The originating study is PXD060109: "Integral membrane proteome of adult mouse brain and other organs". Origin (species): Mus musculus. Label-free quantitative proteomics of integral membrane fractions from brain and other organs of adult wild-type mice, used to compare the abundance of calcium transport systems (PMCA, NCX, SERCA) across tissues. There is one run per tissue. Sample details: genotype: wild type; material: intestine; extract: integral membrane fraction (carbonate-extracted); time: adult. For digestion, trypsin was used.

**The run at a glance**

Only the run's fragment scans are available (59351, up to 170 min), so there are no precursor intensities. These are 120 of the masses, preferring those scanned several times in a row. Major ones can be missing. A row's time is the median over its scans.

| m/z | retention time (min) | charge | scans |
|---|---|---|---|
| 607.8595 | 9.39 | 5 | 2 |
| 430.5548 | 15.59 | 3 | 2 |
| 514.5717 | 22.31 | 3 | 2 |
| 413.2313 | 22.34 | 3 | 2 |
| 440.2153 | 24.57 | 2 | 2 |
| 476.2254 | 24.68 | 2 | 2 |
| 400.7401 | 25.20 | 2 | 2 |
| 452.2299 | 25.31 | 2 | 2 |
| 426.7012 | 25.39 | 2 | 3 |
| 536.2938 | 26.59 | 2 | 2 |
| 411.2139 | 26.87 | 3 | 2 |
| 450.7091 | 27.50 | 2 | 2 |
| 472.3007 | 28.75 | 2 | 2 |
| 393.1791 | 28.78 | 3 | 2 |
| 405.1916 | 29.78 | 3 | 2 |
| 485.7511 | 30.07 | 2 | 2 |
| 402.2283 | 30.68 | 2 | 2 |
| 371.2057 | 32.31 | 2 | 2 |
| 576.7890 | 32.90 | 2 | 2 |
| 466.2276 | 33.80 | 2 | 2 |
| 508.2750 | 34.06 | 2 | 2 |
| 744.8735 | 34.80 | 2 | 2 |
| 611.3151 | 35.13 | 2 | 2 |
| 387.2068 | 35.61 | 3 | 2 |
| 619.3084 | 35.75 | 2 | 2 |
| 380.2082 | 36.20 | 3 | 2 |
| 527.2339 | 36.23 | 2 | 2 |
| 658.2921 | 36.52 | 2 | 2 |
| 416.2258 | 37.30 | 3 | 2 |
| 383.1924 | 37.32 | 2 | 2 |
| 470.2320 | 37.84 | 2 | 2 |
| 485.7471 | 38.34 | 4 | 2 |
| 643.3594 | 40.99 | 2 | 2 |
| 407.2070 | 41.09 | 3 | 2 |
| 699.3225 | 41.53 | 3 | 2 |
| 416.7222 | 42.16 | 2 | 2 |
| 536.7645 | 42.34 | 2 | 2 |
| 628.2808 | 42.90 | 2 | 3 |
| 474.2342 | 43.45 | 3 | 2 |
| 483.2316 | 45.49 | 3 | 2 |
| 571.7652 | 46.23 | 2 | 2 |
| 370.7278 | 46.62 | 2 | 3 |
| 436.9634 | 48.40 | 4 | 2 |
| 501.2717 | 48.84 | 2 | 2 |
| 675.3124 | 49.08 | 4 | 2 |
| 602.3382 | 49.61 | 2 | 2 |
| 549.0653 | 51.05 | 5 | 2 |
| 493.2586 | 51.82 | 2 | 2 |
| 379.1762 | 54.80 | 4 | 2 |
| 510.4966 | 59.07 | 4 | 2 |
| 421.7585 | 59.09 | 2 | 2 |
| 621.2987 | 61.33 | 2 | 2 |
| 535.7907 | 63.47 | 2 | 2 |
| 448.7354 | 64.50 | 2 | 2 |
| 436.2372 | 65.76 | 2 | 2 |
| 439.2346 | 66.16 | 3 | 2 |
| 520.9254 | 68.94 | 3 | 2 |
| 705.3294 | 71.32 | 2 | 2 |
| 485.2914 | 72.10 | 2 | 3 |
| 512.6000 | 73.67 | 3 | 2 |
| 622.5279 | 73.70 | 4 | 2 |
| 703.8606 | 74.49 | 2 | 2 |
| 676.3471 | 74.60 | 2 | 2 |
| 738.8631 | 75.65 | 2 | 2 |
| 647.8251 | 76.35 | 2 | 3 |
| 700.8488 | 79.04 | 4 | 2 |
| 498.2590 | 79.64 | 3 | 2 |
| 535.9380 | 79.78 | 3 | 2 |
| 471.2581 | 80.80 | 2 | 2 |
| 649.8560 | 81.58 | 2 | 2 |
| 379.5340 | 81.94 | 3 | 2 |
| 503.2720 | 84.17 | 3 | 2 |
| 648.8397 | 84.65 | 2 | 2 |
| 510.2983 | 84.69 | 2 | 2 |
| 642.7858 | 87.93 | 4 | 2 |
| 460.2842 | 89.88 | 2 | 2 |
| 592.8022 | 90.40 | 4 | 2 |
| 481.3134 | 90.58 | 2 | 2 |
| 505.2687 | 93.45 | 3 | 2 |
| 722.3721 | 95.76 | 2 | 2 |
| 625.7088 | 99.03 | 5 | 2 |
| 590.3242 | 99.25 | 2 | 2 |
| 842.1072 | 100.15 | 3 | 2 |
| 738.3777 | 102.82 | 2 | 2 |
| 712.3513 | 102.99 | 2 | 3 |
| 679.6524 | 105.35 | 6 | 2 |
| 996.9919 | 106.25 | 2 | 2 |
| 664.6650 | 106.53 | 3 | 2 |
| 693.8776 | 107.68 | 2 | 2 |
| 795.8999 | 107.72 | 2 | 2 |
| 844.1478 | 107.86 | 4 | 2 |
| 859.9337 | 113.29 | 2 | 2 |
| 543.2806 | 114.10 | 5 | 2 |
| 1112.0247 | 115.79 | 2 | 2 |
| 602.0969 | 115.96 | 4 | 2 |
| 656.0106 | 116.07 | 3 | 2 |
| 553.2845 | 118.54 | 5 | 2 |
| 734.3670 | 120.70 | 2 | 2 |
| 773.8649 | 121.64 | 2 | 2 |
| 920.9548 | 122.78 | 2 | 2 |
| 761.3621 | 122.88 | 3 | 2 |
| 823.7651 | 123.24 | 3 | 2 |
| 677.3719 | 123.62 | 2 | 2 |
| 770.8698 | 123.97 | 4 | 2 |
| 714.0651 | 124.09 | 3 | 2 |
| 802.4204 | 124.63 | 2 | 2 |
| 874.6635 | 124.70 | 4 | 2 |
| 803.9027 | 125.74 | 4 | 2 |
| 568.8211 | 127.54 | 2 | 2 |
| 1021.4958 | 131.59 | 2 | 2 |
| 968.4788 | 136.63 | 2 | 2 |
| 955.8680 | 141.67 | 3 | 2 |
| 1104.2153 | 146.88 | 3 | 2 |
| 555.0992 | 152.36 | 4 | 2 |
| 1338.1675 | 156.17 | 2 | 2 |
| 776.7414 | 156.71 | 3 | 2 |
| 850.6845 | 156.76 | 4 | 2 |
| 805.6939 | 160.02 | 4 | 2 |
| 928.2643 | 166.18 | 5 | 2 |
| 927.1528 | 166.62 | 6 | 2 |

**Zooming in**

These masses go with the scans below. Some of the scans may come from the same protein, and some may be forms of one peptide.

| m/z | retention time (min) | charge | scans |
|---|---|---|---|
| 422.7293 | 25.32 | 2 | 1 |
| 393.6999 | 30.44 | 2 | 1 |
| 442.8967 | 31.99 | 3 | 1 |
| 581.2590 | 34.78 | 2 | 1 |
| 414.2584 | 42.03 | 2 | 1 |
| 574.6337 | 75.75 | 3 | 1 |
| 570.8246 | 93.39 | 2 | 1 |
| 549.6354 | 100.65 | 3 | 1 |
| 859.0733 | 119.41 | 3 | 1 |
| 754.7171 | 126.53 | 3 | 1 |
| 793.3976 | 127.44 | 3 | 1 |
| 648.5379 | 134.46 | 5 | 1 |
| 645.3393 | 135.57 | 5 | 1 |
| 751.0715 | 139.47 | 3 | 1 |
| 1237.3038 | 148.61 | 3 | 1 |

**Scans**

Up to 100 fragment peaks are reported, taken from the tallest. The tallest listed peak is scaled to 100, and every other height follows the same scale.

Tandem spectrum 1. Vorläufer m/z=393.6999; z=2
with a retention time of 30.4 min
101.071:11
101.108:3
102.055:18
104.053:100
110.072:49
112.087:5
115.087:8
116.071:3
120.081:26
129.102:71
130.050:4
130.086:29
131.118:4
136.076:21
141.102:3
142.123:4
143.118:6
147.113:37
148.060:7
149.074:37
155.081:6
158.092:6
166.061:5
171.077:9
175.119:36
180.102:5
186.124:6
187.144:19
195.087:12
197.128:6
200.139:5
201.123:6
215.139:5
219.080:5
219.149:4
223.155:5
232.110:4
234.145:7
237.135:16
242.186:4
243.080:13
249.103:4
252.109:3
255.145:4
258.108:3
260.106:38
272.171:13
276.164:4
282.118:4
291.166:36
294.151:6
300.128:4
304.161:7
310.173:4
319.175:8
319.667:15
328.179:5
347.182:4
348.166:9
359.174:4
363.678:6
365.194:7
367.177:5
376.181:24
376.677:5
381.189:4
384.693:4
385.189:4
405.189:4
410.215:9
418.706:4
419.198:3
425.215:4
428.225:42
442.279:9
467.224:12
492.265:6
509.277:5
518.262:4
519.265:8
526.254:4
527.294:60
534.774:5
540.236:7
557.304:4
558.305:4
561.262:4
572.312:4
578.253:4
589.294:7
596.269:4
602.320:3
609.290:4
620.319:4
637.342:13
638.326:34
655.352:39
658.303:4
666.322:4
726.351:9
Candidate: MQVHGSK
Estimated confidence: 99%
Protein: Mitochondrial adenyl nucleotide antiporter SLC25A24 (Slc25a24, Q8BMD8)
Fragment assignments:
  101.071 imm Q
  101.108 imm K
  104.053 imm M
  110.072 imm H
  129.102 y(1)-H2O
  130.086 y(1)-NH3
  147.113 y(1)
  195.087 internal-HG
  232.110 a(2)
  234.145 y(2)
  237.135 internal-VH
  243.080 b(2)-NH3
  255.145 y(5)-H2O(2+)
  260.106 b(2)
  282.118 internal-HGS
  291.166 y(3)
  319.175 y(6)-H2O(2+)
  319.667 y(6)-NH3(2+)
  328.179 y(6)(2+)
  359.174 b(3)
  365.194 internal-QVH
  381.189 internal-VHGS
  384.693 precursor-H2O(2+)
  385.189 precursor-NH3(2+)
  410.215 y(4)-H2O
  428.225 y(4)
  527.294 y(5)
  637.342 y(6)-H2O
  638.326 y(6)-NH3
  655.352 y(6)

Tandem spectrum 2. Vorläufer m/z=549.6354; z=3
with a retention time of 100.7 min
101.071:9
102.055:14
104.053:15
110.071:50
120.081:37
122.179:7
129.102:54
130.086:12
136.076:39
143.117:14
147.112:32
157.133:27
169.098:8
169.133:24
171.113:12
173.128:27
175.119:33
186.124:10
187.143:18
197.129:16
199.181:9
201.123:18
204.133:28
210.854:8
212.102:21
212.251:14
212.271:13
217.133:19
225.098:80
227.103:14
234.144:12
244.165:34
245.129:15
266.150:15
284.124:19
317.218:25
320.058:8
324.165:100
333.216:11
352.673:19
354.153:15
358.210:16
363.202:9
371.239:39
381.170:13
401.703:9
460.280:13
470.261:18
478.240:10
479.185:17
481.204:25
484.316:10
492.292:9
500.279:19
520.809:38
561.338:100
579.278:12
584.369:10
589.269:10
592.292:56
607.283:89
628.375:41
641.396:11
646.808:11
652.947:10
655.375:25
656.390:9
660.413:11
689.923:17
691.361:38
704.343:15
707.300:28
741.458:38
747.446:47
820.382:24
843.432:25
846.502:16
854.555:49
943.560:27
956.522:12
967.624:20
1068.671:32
Candidate: SHVPGEPPVSVPFLGK
Estimated confidence: 99%
Protein: GPI ethanolamine phosphate transferase 3, catalytic subunit (Pigo, Q9JJI6)
Fragment assignments:
  102.055 imm E
  110.071 imm H
  120.081 imm F
  129.102 y(1)-H2O
  130.086 y(1)-NH3
  147.112 y(1)
  186.124 y(2)-H2O
  204.133 y(2)
  225.098 b(2)
  284.124 internal-PGE
  317.218 y(3)
  324.165 b(3)
  352.673 b(7)(2+)
  358.210 internal-PFL
  478.240 b(5)
  520.809 y(10)(2+)
  561.338 y(5)
  589.269 b(6)-H2O
  607.283 b(6)
  660.413 y(6)
  704.343 b(7)
  747.446 y(7)
  846.502 y(8)
  943.560 y(9)
Another precursor seems to contribute: IPEHDLDPNVTIILKEPVR (4+), giving y(1) 175.119, y(3) 371.239, y(4) 500.279, y(5) 628.375, y(6) 741.458, b(7) 820.382, y(8) 967.624, y(9) 1068.671

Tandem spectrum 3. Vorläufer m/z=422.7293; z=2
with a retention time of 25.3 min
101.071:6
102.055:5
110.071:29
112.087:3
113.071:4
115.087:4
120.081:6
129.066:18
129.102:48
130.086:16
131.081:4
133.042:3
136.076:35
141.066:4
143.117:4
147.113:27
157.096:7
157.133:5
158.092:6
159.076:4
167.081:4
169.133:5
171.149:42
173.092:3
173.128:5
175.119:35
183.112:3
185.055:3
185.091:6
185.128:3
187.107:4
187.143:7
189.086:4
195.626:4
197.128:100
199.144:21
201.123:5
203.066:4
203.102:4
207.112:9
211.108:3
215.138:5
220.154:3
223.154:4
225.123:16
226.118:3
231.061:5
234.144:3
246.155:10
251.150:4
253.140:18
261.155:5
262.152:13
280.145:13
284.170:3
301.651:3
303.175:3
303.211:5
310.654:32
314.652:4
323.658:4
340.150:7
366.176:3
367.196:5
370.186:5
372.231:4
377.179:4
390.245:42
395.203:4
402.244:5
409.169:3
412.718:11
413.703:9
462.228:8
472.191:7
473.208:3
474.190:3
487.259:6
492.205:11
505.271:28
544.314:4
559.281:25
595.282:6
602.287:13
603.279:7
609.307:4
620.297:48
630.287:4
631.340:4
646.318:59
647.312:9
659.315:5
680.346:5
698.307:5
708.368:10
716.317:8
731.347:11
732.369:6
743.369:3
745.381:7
Candidate: VVSPSEAR
Estimated confidence: 99%
Protein: Mitofusin-1 (Mfn1, Q811U4)
Fragment assignments:
  102.055 imm E
  112.087 imm R-NH3
  158.092 y(1)-NH3
  171.149 a(2)
  175.119 y(1)
  199.144 b(2)
  246.155 y(2)
  280.145 y(5)(2+)
  314.652 y(6)-H2O(2+)
  323.658 y(6)(2+)
  462.228 y(4)
  559.281 y(5)
  646.318 y(6)
  745.381 y(7)

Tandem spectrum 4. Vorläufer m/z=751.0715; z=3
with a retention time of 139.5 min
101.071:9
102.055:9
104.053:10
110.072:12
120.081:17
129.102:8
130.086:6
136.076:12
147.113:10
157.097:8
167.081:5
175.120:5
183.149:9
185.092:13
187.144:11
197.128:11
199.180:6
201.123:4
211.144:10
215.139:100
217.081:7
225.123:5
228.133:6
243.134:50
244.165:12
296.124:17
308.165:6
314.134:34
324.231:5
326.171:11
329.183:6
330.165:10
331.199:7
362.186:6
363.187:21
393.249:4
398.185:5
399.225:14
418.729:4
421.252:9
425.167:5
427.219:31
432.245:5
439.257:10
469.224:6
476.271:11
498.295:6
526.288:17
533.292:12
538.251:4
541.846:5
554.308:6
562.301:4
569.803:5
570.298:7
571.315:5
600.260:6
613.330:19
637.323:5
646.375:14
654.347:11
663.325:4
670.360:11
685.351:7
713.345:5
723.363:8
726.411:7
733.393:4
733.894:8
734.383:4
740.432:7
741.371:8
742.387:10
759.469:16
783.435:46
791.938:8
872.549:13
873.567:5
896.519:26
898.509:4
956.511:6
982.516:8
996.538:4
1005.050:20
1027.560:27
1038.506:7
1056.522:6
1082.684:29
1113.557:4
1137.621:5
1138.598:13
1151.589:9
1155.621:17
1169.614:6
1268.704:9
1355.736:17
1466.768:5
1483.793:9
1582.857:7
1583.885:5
Candidate: IEPSEIVQSLQMLGLHISEK
Estimated confidence: 99%
Protein: Mitochondrial adenyl nucleotide antiporter SLC25A24 (Slc25a24, Q8BMD8)
Fragment assignments:
  101.071 imm Q
  102.055 imm E
  104.053 imm M
  110.072 imm H
  129.102 y(1)-H2O
  130.086 y(1)-NH3
  147.113 y(1)
  157.097 internal-PS-CO
  167.081 internal-PS-H2O
  185.092 internal-PS
  201.123 internal-SL
  215.139 a(2)
  217.081 internal-SE
  225.123 b(2)-H2O
  228.133 internal-VQ
  243.134 b(2)
  296.124 internal-EPS-H2O
  314.134 internal-EPS
  329.183 internal-QSL
  330.165 internal-SEI
  363.187 y(3)
  399.225 a(4)
  421.252 internal-LGLH
  427.219 b(4)
  476.271 y(4)
  526.288 internal-PSEIV
  538.251 b(5)-H2O
  569.803 y(10)-NH3(2+)
  613.330 y(5)
  654.347 internal-PSEIVQ
  670.360 y(18)(3+)
  726.411 y(6)
  733.393 y(13)-H2O(2+)
  733.894 y(13)-NH3(2+)
  783.435 y(7)
  791.938 y(14)(2+)
  896.519 y(8)
  956.511 y(17)(2+)
  1027.560 y(9)
  1138.598 y(10)-NH3
  1155.621 y(10)
  1268.704 y(11)
  1355.736 y(12)
  1466.768 y(13)-NH3
  1483.793 y(13)
  1582.857 y(14)
Another precursor seems to contribute: ELTLMALHM[Oxidation]IPLILLTTSPK (3+), giving y(2) 244.165, y(3) 331.199, y(4) 432.245, y(5) 533.292, y(6) 646.375, y(8) 872.549, b(9) 1056.522, y(10) 1082.684

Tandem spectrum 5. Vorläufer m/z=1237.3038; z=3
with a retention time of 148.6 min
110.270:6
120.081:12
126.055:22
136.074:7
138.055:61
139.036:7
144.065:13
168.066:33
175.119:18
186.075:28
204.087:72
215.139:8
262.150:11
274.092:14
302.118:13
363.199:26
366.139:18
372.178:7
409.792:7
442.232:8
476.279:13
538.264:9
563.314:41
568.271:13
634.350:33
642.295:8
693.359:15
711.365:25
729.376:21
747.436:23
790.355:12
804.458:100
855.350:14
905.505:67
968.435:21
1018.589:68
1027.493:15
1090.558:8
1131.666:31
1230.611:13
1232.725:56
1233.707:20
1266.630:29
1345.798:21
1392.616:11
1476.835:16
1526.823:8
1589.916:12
Candidate: SLASTPTAPSNPAAPDNAAQEELMITLITGLASLTSR
Estimated confidence: 99%
Protein: Mitofusin-1 (Mfn1, Q811U4)
Fragment assignments:
  175.119 y(1)
  215.139 internal-IT
  262.150 y(2)
  363.199 y(3)
  372.178 internal-EEL
  442.232 b(5)-H2O
  476.279 y(4)
  538.264 internal-PSNPAA
  563.314 y(5)
  568.271 internal-PTAPSN
  634.350 y(6)
  711.365 b(8)-H2O
  729.376 b(8)
  747.436 y(7)
  804.458 y(8)
  905.505 y(9)
  1018.589 y(10)
  1027.493 b(11)
  1131.666 y(11)
  1232.725 y(12)
  1266.630 b(14)
  1345.798 y(13)
  1476.835 y(14)
  1589.916 y(15)

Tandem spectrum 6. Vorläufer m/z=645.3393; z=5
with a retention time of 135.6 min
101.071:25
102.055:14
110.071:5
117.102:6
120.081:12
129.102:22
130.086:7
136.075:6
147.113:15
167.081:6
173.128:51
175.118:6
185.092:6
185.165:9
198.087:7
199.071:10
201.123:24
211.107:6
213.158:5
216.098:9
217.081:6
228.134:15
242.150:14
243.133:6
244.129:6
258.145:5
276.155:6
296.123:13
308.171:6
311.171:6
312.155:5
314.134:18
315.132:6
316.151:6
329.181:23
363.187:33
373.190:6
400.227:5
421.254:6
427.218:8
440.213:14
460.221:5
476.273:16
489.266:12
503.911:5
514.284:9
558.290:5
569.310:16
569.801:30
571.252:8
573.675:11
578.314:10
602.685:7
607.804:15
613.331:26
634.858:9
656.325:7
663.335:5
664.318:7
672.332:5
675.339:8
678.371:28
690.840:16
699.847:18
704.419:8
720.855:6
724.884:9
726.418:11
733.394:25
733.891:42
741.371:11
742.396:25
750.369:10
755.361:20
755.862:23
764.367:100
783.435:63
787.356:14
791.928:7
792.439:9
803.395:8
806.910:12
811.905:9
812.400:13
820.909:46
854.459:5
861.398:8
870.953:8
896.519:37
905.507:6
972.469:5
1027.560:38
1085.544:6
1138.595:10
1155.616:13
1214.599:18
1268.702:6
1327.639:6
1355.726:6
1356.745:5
Compared with scan 4, the neutral mass is about 971.47 Da heavier. The peaks in common include scan 4's y(6), y(7), y(8), y(9), y(10), y(11), y(12) and y(14)(2+). Moved by the same mass: that scan's b(2) to 1214.599 (b(11) here).
Candidate: SLDKNNDGKIEPSEIVQSLQMLGLHISEK
Estimated confidence: 99%
Protein: Mitochondrial adenyl nucleotide antiporter SLC25A24 (Slc25a24, Q8BMD8)
Fragment assignments:
  101.071 imm Q
  102.055 imm E
  110.071 imm H
  129.102 y(1)-H2O
  130.086 y(1)-NH3
  147.113 y(1)
  167.081 internal-PS-H2O
  173.128 a(2)
  185.092 internal-PS
  185.165 internal-IV-CO
  198.087 internal-QS-H2O
  199.071 internal-SE-H2O
  201.123 b(2)
  213.158 internal-IV
  216.098 internal-QS
  217.081 internal-SE
  228.134 internal-VQ
  242.150 internal-LQ
  243.133 internal-IE
  244.129 internal-DK
  258.145 y(2)-H2O
  276.155 y(2)
  296.123 internal-EPS-H2O
  308.171 internal-GLH
  311.171 internal-QSL-H2O
  314.134 internal-EPS
  316.151 b(3)
  329.181 internal-QSL
  363.187 y(3)
  373.190 internal-LQM
  421.254 internal-LGLH
  427.218 b(4)-NH3
  460.221 internal-SLQM
  476.273 y(4)
  514.284 y(9)(2+)
  558.290 b(5)
  569.310 y(10)-H2O(2+)
  569.801 y(10)-NH3(2+)
  578.314 y(10)(2+)
  607.804 b(11)(2+)
  613.331 y(5)
  634.858 y(11)(2+)
  656.325 b(12)(2+)
  672.332 b(6)
  678.371 y(12)(2+)
  690.840 b(13)-H2O(2+)
  699.847 b(13)(2+)
  726.418 y(6)
  733.394 y(13)-H2O(2+)
  733.891 y(13)-NH3(2+)
  742.396 y(13)(2+)
  755.361 b(14)-H2O(2+)
  755.862 b(14)-NH3(2+)
  764.367 b(14)(2+)
  783.435 y(7)
  787.356 b(7)
  791.928 y(14)(2+)
  811.905 b(15)-H2O(2+)
  812.400 b(15)-NH3(2+)
  820.909 b(15)(2+)
  896.519 y(8)
  972.469 b(9)
  1027.560 y(9)
  1138.595 y(10)-NH3
  1155.616 y(10)
  1214.599 b(11)
  1268.702 y(11)
  1355.726 y(12)

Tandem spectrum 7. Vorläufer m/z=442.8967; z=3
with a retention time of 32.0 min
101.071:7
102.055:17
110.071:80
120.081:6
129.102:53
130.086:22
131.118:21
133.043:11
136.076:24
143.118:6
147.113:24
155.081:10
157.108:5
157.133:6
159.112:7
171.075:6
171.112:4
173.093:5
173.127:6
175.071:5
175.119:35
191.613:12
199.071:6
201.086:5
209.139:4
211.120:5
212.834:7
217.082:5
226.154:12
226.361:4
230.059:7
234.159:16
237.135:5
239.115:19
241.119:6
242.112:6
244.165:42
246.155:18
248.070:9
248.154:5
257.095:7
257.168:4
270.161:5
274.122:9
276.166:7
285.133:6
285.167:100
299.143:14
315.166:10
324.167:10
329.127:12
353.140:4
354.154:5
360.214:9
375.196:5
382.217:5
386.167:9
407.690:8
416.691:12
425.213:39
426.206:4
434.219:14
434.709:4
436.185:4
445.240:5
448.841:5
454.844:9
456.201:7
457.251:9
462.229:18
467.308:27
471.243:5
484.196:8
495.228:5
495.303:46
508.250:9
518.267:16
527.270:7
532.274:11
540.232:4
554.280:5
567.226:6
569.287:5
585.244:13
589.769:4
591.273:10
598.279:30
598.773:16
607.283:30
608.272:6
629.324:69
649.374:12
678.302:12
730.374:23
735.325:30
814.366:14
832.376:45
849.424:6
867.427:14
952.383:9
Candidate: RQPLPGSESEAR
Estimated confidence: 99%
Protein: GPI ethanolamine phosphate transferase 3, catalytic subunit (Pigo, Q9JJI6)
Fragment assignments:
  101.071 imm Q
  102.055 imm E
  157.108 y(1)-H2O
  175.119 y(1)
  191.613 b(3)(2+)
  242.112 internal-PGS
  246.155 y(2)
  248.154 b(4)(2+)
  257.168 a(2)
  285.167 b(2)
  375.196 y(3)
  382.217 b(3)
  407.690 y(8)-H2O(2+)
  416.691 y(8)(2+)
  462.229 y(4)
  467.308 a(4)
  495.303 b(4)
  591.273 y(5)
  649.374 b(6)
  678.302 y(6)
  735.325 y(7)
  814.366 y(8)-H2O
  832.376 y(8)
Another precursor seems to contribute: IC[Carbamidomethyl]SVHTPSSNPK (3+), giving y(1) 147.113, y(2) 244.165, b(2) 274.122, y(4) 445.240, y(5) 532.274, y(6) 629.324, y(7) 730.374, y(8) 867.427

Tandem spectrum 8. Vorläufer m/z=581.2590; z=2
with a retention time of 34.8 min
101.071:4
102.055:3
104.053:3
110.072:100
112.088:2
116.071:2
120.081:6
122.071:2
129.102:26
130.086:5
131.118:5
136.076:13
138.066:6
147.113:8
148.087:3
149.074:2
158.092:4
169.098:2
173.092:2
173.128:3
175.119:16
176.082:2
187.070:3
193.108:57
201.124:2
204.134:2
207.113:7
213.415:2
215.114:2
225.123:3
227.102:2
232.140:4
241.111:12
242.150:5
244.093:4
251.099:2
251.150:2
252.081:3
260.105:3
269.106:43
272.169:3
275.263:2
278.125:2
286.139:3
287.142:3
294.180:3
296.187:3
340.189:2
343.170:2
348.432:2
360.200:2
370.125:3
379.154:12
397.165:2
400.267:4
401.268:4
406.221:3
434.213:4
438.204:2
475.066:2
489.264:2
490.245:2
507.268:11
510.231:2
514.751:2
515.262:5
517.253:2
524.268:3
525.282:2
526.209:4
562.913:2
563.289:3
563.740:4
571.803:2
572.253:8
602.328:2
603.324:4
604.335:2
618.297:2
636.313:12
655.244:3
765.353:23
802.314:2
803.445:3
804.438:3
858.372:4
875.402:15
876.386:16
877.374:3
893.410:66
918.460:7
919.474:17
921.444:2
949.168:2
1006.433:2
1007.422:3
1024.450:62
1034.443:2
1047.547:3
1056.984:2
Candidate: HMQEEFQGR
Estimated confidence: 99%
Protein: GPI ethanolamine phosphate transferase 3, catalytic subunit (Pigo, Q9JJI6)
Fragment assignments:
  101.071 imm Q
  102.055 imm E
  104.053 imm M
  110.072 imm H
  112.088 imm R-NH3
  120.081 imm F
  158.092 y(1)-NH3
  175.119 y(1)
  215.114 y(2)-NH3
  232.140 y(2)
  241.111 a(2)
  251.099 b(2)-H2O
  260.105 internal-MQ
  269.106 b(2)
  343.170 y(3)-NH3
  360.200 y(3)
  379.154 b(3)-H2O
  397.165 b(3)
  438.204 y(7)-H2O(2+)
  490.245 y(4)-NH3
  507.268 y(4)
  526.209 b(4)
  572.253 precursor-H2O(2+)
  618.297 y(5)-H2O
  636.313 y(5)
  655.244 b(5)
  765.353 y(6)
  802.314 b(6)
  875.402 y(7)-H2O
  876.386 y(7)-NH3
  893.410 y(7)
  1006.433 y(8)-H2O
  1007.422 y(8)-NH3
  1024.450 y(8)

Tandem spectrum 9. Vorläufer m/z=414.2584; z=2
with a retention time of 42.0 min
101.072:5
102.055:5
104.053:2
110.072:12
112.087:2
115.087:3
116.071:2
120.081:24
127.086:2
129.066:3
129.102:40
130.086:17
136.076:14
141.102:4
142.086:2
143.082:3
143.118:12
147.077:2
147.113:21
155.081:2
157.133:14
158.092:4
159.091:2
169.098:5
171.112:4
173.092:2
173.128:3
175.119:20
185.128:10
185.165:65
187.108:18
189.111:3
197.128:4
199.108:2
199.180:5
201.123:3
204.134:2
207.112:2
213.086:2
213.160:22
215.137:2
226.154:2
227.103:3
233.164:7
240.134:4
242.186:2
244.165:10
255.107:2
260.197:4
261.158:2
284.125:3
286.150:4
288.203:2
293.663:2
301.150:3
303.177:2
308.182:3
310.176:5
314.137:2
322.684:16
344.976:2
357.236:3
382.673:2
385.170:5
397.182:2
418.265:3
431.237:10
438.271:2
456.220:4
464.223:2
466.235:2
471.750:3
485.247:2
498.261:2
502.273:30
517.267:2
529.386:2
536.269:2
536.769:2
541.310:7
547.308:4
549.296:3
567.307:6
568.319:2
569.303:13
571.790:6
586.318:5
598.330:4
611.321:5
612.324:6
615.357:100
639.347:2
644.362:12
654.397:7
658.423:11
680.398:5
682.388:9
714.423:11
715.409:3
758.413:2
Candidate: LVLAQQR
Estimated confidence: 99%
Protein: GPI ethanolamine phosphate transferase 3, catalytic subunit (Pigo, Q9JJI6)
Fragment assignments:
  101.072 imm Q
  112.087 imm R-NH3
  158.092 y(1)-NH3
  175.119 y(1)
  185.165 a(2)
  213.160 b(2)
  286.150 y(2)-NH3
  303.177 y(2)
  308.182 y(5)(2+)
  431.237 y(3)
  485.247 y(4)-NH3
  502.273 y(4)
  598.330 y(5)-NH3
  615.357 y(5)
  714.423 y(6)

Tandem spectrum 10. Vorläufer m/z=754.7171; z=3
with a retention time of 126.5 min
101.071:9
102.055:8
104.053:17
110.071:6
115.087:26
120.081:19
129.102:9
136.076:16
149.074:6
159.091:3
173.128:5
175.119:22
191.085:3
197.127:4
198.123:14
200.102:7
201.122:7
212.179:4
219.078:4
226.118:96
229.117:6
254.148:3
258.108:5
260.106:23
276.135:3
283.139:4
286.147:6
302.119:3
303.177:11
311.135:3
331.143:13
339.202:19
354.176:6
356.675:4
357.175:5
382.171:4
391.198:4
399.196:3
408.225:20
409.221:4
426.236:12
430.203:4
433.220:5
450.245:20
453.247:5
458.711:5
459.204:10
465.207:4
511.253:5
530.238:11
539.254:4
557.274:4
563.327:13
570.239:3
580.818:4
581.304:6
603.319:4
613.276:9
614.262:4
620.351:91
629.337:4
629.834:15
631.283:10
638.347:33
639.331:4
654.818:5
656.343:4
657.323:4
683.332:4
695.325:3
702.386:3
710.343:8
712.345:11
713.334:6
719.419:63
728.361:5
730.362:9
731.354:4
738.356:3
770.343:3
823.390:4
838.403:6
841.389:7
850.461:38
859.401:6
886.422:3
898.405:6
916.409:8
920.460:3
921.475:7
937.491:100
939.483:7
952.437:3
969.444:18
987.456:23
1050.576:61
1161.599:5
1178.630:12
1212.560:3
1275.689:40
Candidate: MQAQATVEGAPQLSMVGLFQR
Estimated confidence: 99%
Protein: Mitochondrial adenyl nucleotide antiporter SLC25A24 (Slc25a24, Q8BMD8)
Fragment assignments:
  101.071 imm Q
  102.055 imm E
  104.053 imm M
  120.081 imm F
  173.128 internal-TV-CO
  175.119 y(1)
  191.085 internal-SM-CO
  198.123 internal-PQ-CO
  200.102 internal-QA
  201.122 internal-TV
  219.078 internal-SM
  226.118 internal-PQ
  229.117 internal-VE
  258.108 internal-EGA
  260.106 b(2)
  276.135 internal-FQ
  286.147 y(2)-NH3
  303.177 y(2)
  331.143 b(3)
  339.202 internal-PQL
  354.176 internal-GAPQ
  357.175 internal-VEGA
  399.196 internal-QAQA
  426.236 internal-PQLS
  433.220 y(3)-NH3
  450.245 y(3)
  459.204 b(4)
  530.238 b(5)
  557.274 internal-PQLSM
  563.327 y(4)
  580.818 y(10)-H2O(2+)
  581.304 y(10)-NH3(2+)
  603.319 y(5)-NH3
  613.276 b(6)-H2O
  614.262 b(6)-NH3
  620.351 y(5)
  629.337 y(11)-H2O(2+)
  629.834 y(11)-NH3(2+)
  631.283 b(6)
  638.347 y(11)(2+)
  656.343 internal-PQLSMV
  712.345 b(7)-H2O
  713.334 b(7)-NH3
  719.419 y(6)
  730.362 b(7)
  841.389 b(8)-H2O
  850.461 y(7)
  859.401 b(8)
  898.405 b(9)-H2O
  916.409 b(9)
  920.460 y(8)-NH3
  937.491 y(8)
  969.444 b(10)-H2O
  987.456 b(10)
  1050.576 y(9)
  1161.599 y(10)-NH3
  1178.630 y(10)
  1212.560 b(12)
  1275.689 y(11)

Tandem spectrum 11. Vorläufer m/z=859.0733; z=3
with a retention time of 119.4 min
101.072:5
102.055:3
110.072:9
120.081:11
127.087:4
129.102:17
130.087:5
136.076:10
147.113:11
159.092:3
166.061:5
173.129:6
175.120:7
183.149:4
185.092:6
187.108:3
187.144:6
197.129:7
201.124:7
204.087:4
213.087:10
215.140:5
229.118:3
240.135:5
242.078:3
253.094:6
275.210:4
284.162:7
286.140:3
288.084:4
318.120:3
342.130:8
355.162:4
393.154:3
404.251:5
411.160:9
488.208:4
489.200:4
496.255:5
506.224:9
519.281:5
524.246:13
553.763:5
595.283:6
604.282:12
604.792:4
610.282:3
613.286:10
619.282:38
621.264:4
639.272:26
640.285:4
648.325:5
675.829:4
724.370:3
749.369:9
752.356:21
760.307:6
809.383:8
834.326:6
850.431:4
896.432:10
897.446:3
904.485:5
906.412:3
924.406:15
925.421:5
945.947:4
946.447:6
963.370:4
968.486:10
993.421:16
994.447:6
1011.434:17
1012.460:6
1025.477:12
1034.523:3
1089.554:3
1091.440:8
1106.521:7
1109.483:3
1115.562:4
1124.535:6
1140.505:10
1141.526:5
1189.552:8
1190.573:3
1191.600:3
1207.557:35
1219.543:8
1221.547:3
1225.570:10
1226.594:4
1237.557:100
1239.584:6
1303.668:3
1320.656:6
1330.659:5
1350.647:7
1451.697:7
Candidate: [Formyl]-HSTGIDIGDSLTIPDEFTEDEKK
Estimated confidence: 50%
Runners-up: HS[Formyl]TGIDIGDSLTIPDEFTEDEKK, probability 35%
Localization is not certain.
Protein: Mitochondrial adenyl nucleotide antiporter SLC25A24 (Slc25a24, Q8BMD8)
Fragment assignments for the leading candidate:
  102.055 imm E
  110.072 imm H
  120.081 imm F
  129.102 y(1)-H2O
  130.087 y(1)-NH3
  147.113 y(1)
  166.061 b(1)
  173.129 internal-SL-CO
  185.092 internal-PD-CO
  187.144 internal-LT-CO
  197.129 internal-LT-H2O
  201.124 internal-SL
  213.087 internal-PD
  215.140 internal-LT
  229.118 internal-ID
  253.094 b(2)
  275.210 y(2)
  286.140 internal-GID
  342.130 internal-PDE
  393.154 b(4)-H2O
  404.251 y(3)
  411.160 b(4)
  489.200 internal-PDEF
  496.255 a(5)
  506.224 b(10)(2+)
  519.281 y(4)
  524.246 b(5)
  553.763 b(11)-H2O(2+)
  604.282 b(12)-H2O(2+)
  610.282 y(10)-H2O(2+)
  613.286 b(12)(2+)
  619.282 y(10)(2+)
  621.264 b(6)-H2O
  639.272 b(6)
  648.325 y(5)
  675.829 y(11)(2+)
  749.369 y(6)
  752.356 b(7)
  809.383 b(8)
  896.432 y(7)
  924.406 b(9)
  993.421 b(10)-H2O
  1011.434 b(10)
  1025.477 y(8)
  1106.521 b(11)-H2O
  1124.535 b(11)
  1140.505 y(9)
  1207.557 b(12)-H2O
  1219.543 y(10)-H2O
  1225.570 b(12)
  1237.557 y(10)
  1320.656 b(13)-H2O
  1350.647 y(11)
  1451.697 y(12)

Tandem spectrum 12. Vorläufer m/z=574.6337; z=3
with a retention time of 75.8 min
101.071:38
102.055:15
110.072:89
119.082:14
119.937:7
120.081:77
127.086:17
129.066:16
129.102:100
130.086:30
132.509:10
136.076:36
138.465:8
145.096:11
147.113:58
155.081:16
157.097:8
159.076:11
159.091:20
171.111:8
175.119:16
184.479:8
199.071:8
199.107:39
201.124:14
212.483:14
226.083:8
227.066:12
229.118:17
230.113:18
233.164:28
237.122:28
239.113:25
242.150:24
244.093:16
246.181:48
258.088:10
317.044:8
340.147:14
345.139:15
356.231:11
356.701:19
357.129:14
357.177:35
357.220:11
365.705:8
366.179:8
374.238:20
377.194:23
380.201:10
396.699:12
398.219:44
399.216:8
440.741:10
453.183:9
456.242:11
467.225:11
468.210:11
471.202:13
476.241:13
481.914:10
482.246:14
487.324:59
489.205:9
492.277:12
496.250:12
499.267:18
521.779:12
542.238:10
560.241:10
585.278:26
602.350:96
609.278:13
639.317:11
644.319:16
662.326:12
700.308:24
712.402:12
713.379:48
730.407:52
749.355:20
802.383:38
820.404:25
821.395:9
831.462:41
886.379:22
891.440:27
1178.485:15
Candidate: FLHTYSAATQDLQVK
Estimated confidence: 99%
Protein: GPI ethanolamine phosphate transferase 3, catalytic subunit (Pigo, Q9JJI6)
Fragment assignments:
  101.071 imm Q
  110.072 imm H
  120.081 imm F
  129.102 y(1)-H2O
  130.086 y(1)-NH3
  136.076 imm Y
  147.113 y(1)
  159.076 internal-SA
  201.124 internal-DL-CO
  229.118 internal-DL
  230.113 internal-TQ
  233.164 a(2)
  239.113 internal-HT
  242.150 internal-LQ
  244.093 internal-QD
  246.181 y(2)
  345.139 internal-TQD
  356.231 y(3)-H2O
  356.701 y(6)-H2O(2+)
  357.177 internal-QDL
  357.220 y(3)-NH3
  365.705 y(6)(2+)
  366.179 b(6)-H2O(2+)
  374.238 y(3)
  380.201 b(3)-H2O
  398.219 b(3)
  456.242 internal-DLQV
  487.324 y(4)
  499.267 b(4)
  521.779 y(10)-H2O(2+)
  602.350 y(5)
  609.278 b(11)-H2O(2+)
  644.319 b(5)-H2O
  662.326 b(5)
  712.402 y(6)-H2O
  713.379 y(6)-NH3
  730.407 y(6)
  749.355 b(6)
  802.383 b(7)-H2O
  820.404 b(7)
  831.462 y(7)
  891.440 b(8)

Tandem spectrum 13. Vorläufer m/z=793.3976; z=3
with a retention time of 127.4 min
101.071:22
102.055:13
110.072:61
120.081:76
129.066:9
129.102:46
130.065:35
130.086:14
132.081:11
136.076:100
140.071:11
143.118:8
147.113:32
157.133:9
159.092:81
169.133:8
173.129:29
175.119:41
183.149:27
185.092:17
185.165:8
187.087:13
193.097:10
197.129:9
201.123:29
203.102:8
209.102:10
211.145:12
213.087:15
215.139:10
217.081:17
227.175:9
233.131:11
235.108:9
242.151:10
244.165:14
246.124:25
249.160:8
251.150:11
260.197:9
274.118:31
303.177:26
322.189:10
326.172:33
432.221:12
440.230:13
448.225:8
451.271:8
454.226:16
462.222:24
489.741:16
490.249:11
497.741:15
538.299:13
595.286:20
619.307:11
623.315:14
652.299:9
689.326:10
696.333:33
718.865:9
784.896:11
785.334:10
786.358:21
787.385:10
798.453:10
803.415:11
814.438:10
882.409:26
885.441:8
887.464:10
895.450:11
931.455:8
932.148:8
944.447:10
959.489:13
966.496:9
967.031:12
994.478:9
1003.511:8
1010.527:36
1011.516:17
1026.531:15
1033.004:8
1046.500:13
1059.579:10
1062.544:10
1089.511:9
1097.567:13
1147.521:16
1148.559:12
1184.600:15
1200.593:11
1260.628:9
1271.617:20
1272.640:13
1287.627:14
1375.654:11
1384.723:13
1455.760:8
Candidate: FISGSMAGATAQTFIYPM[Oxidation]EVLK
Estimated confidence: 90%
Protein: Mitochondrial adenyl nucleotide antiporter SLC25A24 (Slc25a24, Q8BMD8)
Fragment assignments:
  101.071 imm Q
  102.055 imm E
  120.081 imm F
  129.102 y(1)-H2O
  130.086 y(1)-NH3
  136.076 imm Y
  147.113 y(1)
  260.197 y(2)
  448.225 y(7)(2+)
  787.385 precursor-H2O(3+)
  814.438 y(14)(2+)
  895.450 y(7)
  994.478 b(11)
  1384.723 y(11)
  1455.760 y(12)

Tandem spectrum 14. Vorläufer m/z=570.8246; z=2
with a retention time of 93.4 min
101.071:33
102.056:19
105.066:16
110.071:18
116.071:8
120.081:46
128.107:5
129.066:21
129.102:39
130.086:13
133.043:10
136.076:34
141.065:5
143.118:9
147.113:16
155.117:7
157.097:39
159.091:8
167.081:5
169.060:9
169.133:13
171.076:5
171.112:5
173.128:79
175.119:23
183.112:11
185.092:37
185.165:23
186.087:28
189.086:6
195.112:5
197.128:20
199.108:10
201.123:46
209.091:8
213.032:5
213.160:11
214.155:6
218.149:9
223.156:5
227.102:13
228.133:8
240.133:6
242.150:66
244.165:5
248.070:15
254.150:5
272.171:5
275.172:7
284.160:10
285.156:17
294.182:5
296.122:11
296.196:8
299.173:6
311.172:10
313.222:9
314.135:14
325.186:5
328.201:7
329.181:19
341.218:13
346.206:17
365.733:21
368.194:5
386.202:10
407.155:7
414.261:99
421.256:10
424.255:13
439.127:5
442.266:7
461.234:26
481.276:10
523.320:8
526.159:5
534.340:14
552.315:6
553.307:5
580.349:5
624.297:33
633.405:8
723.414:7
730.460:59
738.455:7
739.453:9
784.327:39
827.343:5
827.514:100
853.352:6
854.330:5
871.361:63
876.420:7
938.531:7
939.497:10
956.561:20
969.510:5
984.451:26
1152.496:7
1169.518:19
Candidate: SPEPPVLFVR
Estimated confidence: 99%
Protein: GPI ethanolamine phosphate transferase 3, catalytic subunit (Pigo, Q9JJI6)
Fragment assignments:
  102.056 imm E
  120.081 imm F
  157.097 a(2)
  167.081 b(2)-H2O
  175.119 y(1)
  185.092 b(2)
  294.182 internal-PPV
  296.122 b(3)-H2O
  314.135 b(3)
  365.733 y(6)(2+)
  414.261 y(7)(2+)
  421.256 y(3)
  534.340 y(4)
  633.405 y(5)
  730.460 y(6)
  827.514 y(7)
  956.561 y(8)
Another precursor seems to contribute: GALVTVGQLSC[Carbamidomethyl]YDQAK (3+), giving b(2) 129.066, y(1) 147.113, y(2) 218.149, b(3) 242.150, b(4) 341.218, y(3) 346.206, b(5) 442.266, y(4) 461.234, y(5) 624.297, y(6) 784.327, y(7) 871.361, y(8) 984.451, y(10) 1169.518

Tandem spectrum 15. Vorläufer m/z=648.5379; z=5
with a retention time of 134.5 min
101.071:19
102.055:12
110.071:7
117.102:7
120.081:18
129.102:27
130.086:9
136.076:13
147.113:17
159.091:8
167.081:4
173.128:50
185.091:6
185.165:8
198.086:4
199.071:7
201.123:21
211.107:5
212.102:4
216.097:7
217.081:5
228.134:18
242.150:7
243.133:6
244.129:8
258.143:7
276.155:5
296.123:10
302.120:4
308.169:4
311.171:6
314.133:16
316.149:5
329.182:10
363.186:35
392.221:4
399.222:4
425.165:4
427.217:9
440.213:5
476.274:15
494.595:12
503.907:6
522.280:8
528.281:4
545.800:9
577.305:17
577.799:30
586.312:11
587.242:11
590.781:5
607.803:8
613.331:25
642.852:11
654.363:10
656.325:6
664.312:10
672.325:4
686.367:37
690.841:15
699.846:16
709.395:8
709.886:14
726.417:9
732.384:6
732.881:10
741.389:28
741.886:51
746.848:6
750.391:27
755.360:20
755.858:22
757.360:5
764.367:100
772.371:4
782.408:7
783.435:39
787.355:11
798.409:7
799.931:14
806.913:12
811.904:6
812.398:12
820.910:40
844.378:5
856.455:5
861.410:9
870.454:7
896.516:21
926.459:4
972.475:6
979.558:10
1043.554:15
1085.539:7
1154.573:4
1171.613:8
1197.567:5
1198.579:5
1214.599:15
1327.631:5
Compared with scan 6, this peptide measures about 15.99 Da heavier. Recurring here: scan 6's y(1), y(2), y(3), y(4), y(5), y(6), y(7) and y(8). Shifted by that mass, divided by the ion's charge: that scan's y(9) to 1043.554, y(9)(2+) to 522.280, y(10) to 1171.613, y(10)(2+) to 586.312, y(11)(2+) to 642.852.
Candidate: SLDKNNDGKIEPSEIVQSLQM[Oxidation]LGLHISEK
Estimated confidence: 99%
Protein: Mitochondrial adenyl nucleotide antiporter SLC25A24 (Slc25a24, Q8BMD8)
Fragment assignments:
  101.071 imm Q
  102.055 imm E
  110.071 imm H
  129.102 y(1)-H2O
  130.086 y(1)-NH3
  147.113 y(1)
  167.081 internal-PS-H2O
  173.128 a(2)
  185.091 internal-PS
  198.086 internal-QS-H2O
  199.071 internal-SE-H2O
  201.123 b(2)
  216.097 internal-QS
  217.081 internal-SE
  228.134 internal-VQ
  242.150 internal-LQ
  243.133 internal-IE
  244.129 internal-DK
  258.143 y(2)-H2O
  276.155 y(2)
  296.123 internal-EPS-H2O
  308.169 internal-GLH
  311.171 internal-QSL-H2O
  314.133 internal-EPS
  316.149 b(3)
  329.182 internal-QSL
  363.186 y(3)
  392.221 y(7)(2+)
  427.217 b(4)-NH3
  476.274 y(4)
  522.280 y(9)(2+)
  577.305 y(10)-H2O(2+)
  577.799 y(10)-NH3(2+)
  586.312 y(10)(2+)
  607.803 b(11)(2+)
  613.331 y(5)
  642.852 y(11)(2+)
  656.325 b(12)(2+)
  672.325 b(6)
  686.367 y(12)(2+)
  690.841 b(13)-H2O(2+)
  699.846 b(13)(2+)
  726.417 y(6)
  741.389 y(13)-H2O(2+)
  741.886 y(13)-NH3(2+)
  750.391 y(13)(2+)
  755.360 b(14)-H2O(2+)
  755.858 b(14)-NH3(2+)
  764.367 b(14)(2+)
  783.435 y(7)
  787.355 b(7)
  799.931 y(14)(2+)
  811.904 b(15)-H2O(2+)
  812.398 b(15)-NH3(2+)
  820.910 b(15)(2+)
  844.378 b(8)
  856.455 y(23)(3+)
  896.516 y(8)
  972.475 b(9)
  979.558 y(9)-CH4SO
  1043.554 y(9)
  1171.613 y(10)
  1197.567 b(11)-NH3
  1198.579 b(11)-NH3+i
  1214.599 b(11)

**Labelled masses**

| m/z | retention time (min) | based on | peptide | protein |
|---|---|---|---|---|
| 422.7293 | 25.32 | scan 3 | VVSPSEAR | Mfn1 |
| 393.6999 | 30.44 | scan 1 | MQVHGSK | Slc25a24 |
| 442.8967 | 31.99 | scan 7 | RQPLPGSESEAR | Pigo |
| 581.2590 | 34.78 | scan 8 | HMQEEFQGR | Pigo |
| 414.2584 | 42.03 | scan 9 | LVLAQQR | Pigo |
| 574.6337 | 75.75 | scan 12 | FLHTYSAATQDLQVK | Pigo |
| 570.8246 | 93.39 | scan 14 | SPEPPVLFVR | Pigo |
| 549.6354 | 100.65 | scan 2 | SHVPGEPPVSVPFLGK | Pigo |
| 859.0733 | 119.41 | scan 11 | [Formyl]-HSTGIDIGDSLTIPDEFTEDEKK (site uncertain) | Slc25a24 |
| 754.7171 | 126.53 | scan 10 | MQAQATVEGAPQLSMVGLFQR | Slc25a24 |
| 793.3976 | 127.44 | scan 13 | FISGSMAGATAQTFIYPM[Oxidation]EVLK | Slc25a24 |
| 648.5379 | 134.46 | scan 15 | SLDKNNDGKIEPSEIVQSLQM[Oxidation]LGLHISEK | Slc25a24 |
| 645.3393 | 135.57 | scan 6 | SLDKNNDGKIEPSEIVQSLQMLGLHISEK | Slc25a24 |
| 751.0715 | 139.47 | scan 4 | IEPSEIVQSLQMLGLHISEK | Slc25a24 |
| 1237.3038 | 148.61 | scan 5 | SLASTPTAPSNPAAPDNAAQEELMITLITGLASLTSR | Mfn1 |

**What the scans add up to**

- Scans 1, 4, 6, 10, 11, 13 and 15: 6 peptides of Mitochondrial adenyl nucleotide antiporter SLC25A24 (Slc25a24, Q8BMD8). These scans cover residues 97-125, 168-190, 222-228, 290-311 and 411-431 of its 475 residues.
- Scans 2, 7, 8, 9, 12 and 14: 6 peptides of GPI ethanolamine phosphate transferase 3, catalytic subunit (Pigo, Q9JJI6). These scans cover residues 88-103, 378-392, 697-706, 804-812, 973-984 and 1087-1093 of its 1093 residues.
- Scans 3 and 5: 2 peptides of Mitofusin-1 (Mfn1, Q811U4). These scans cover residues 270-277 and 558-594 of its 741 residues.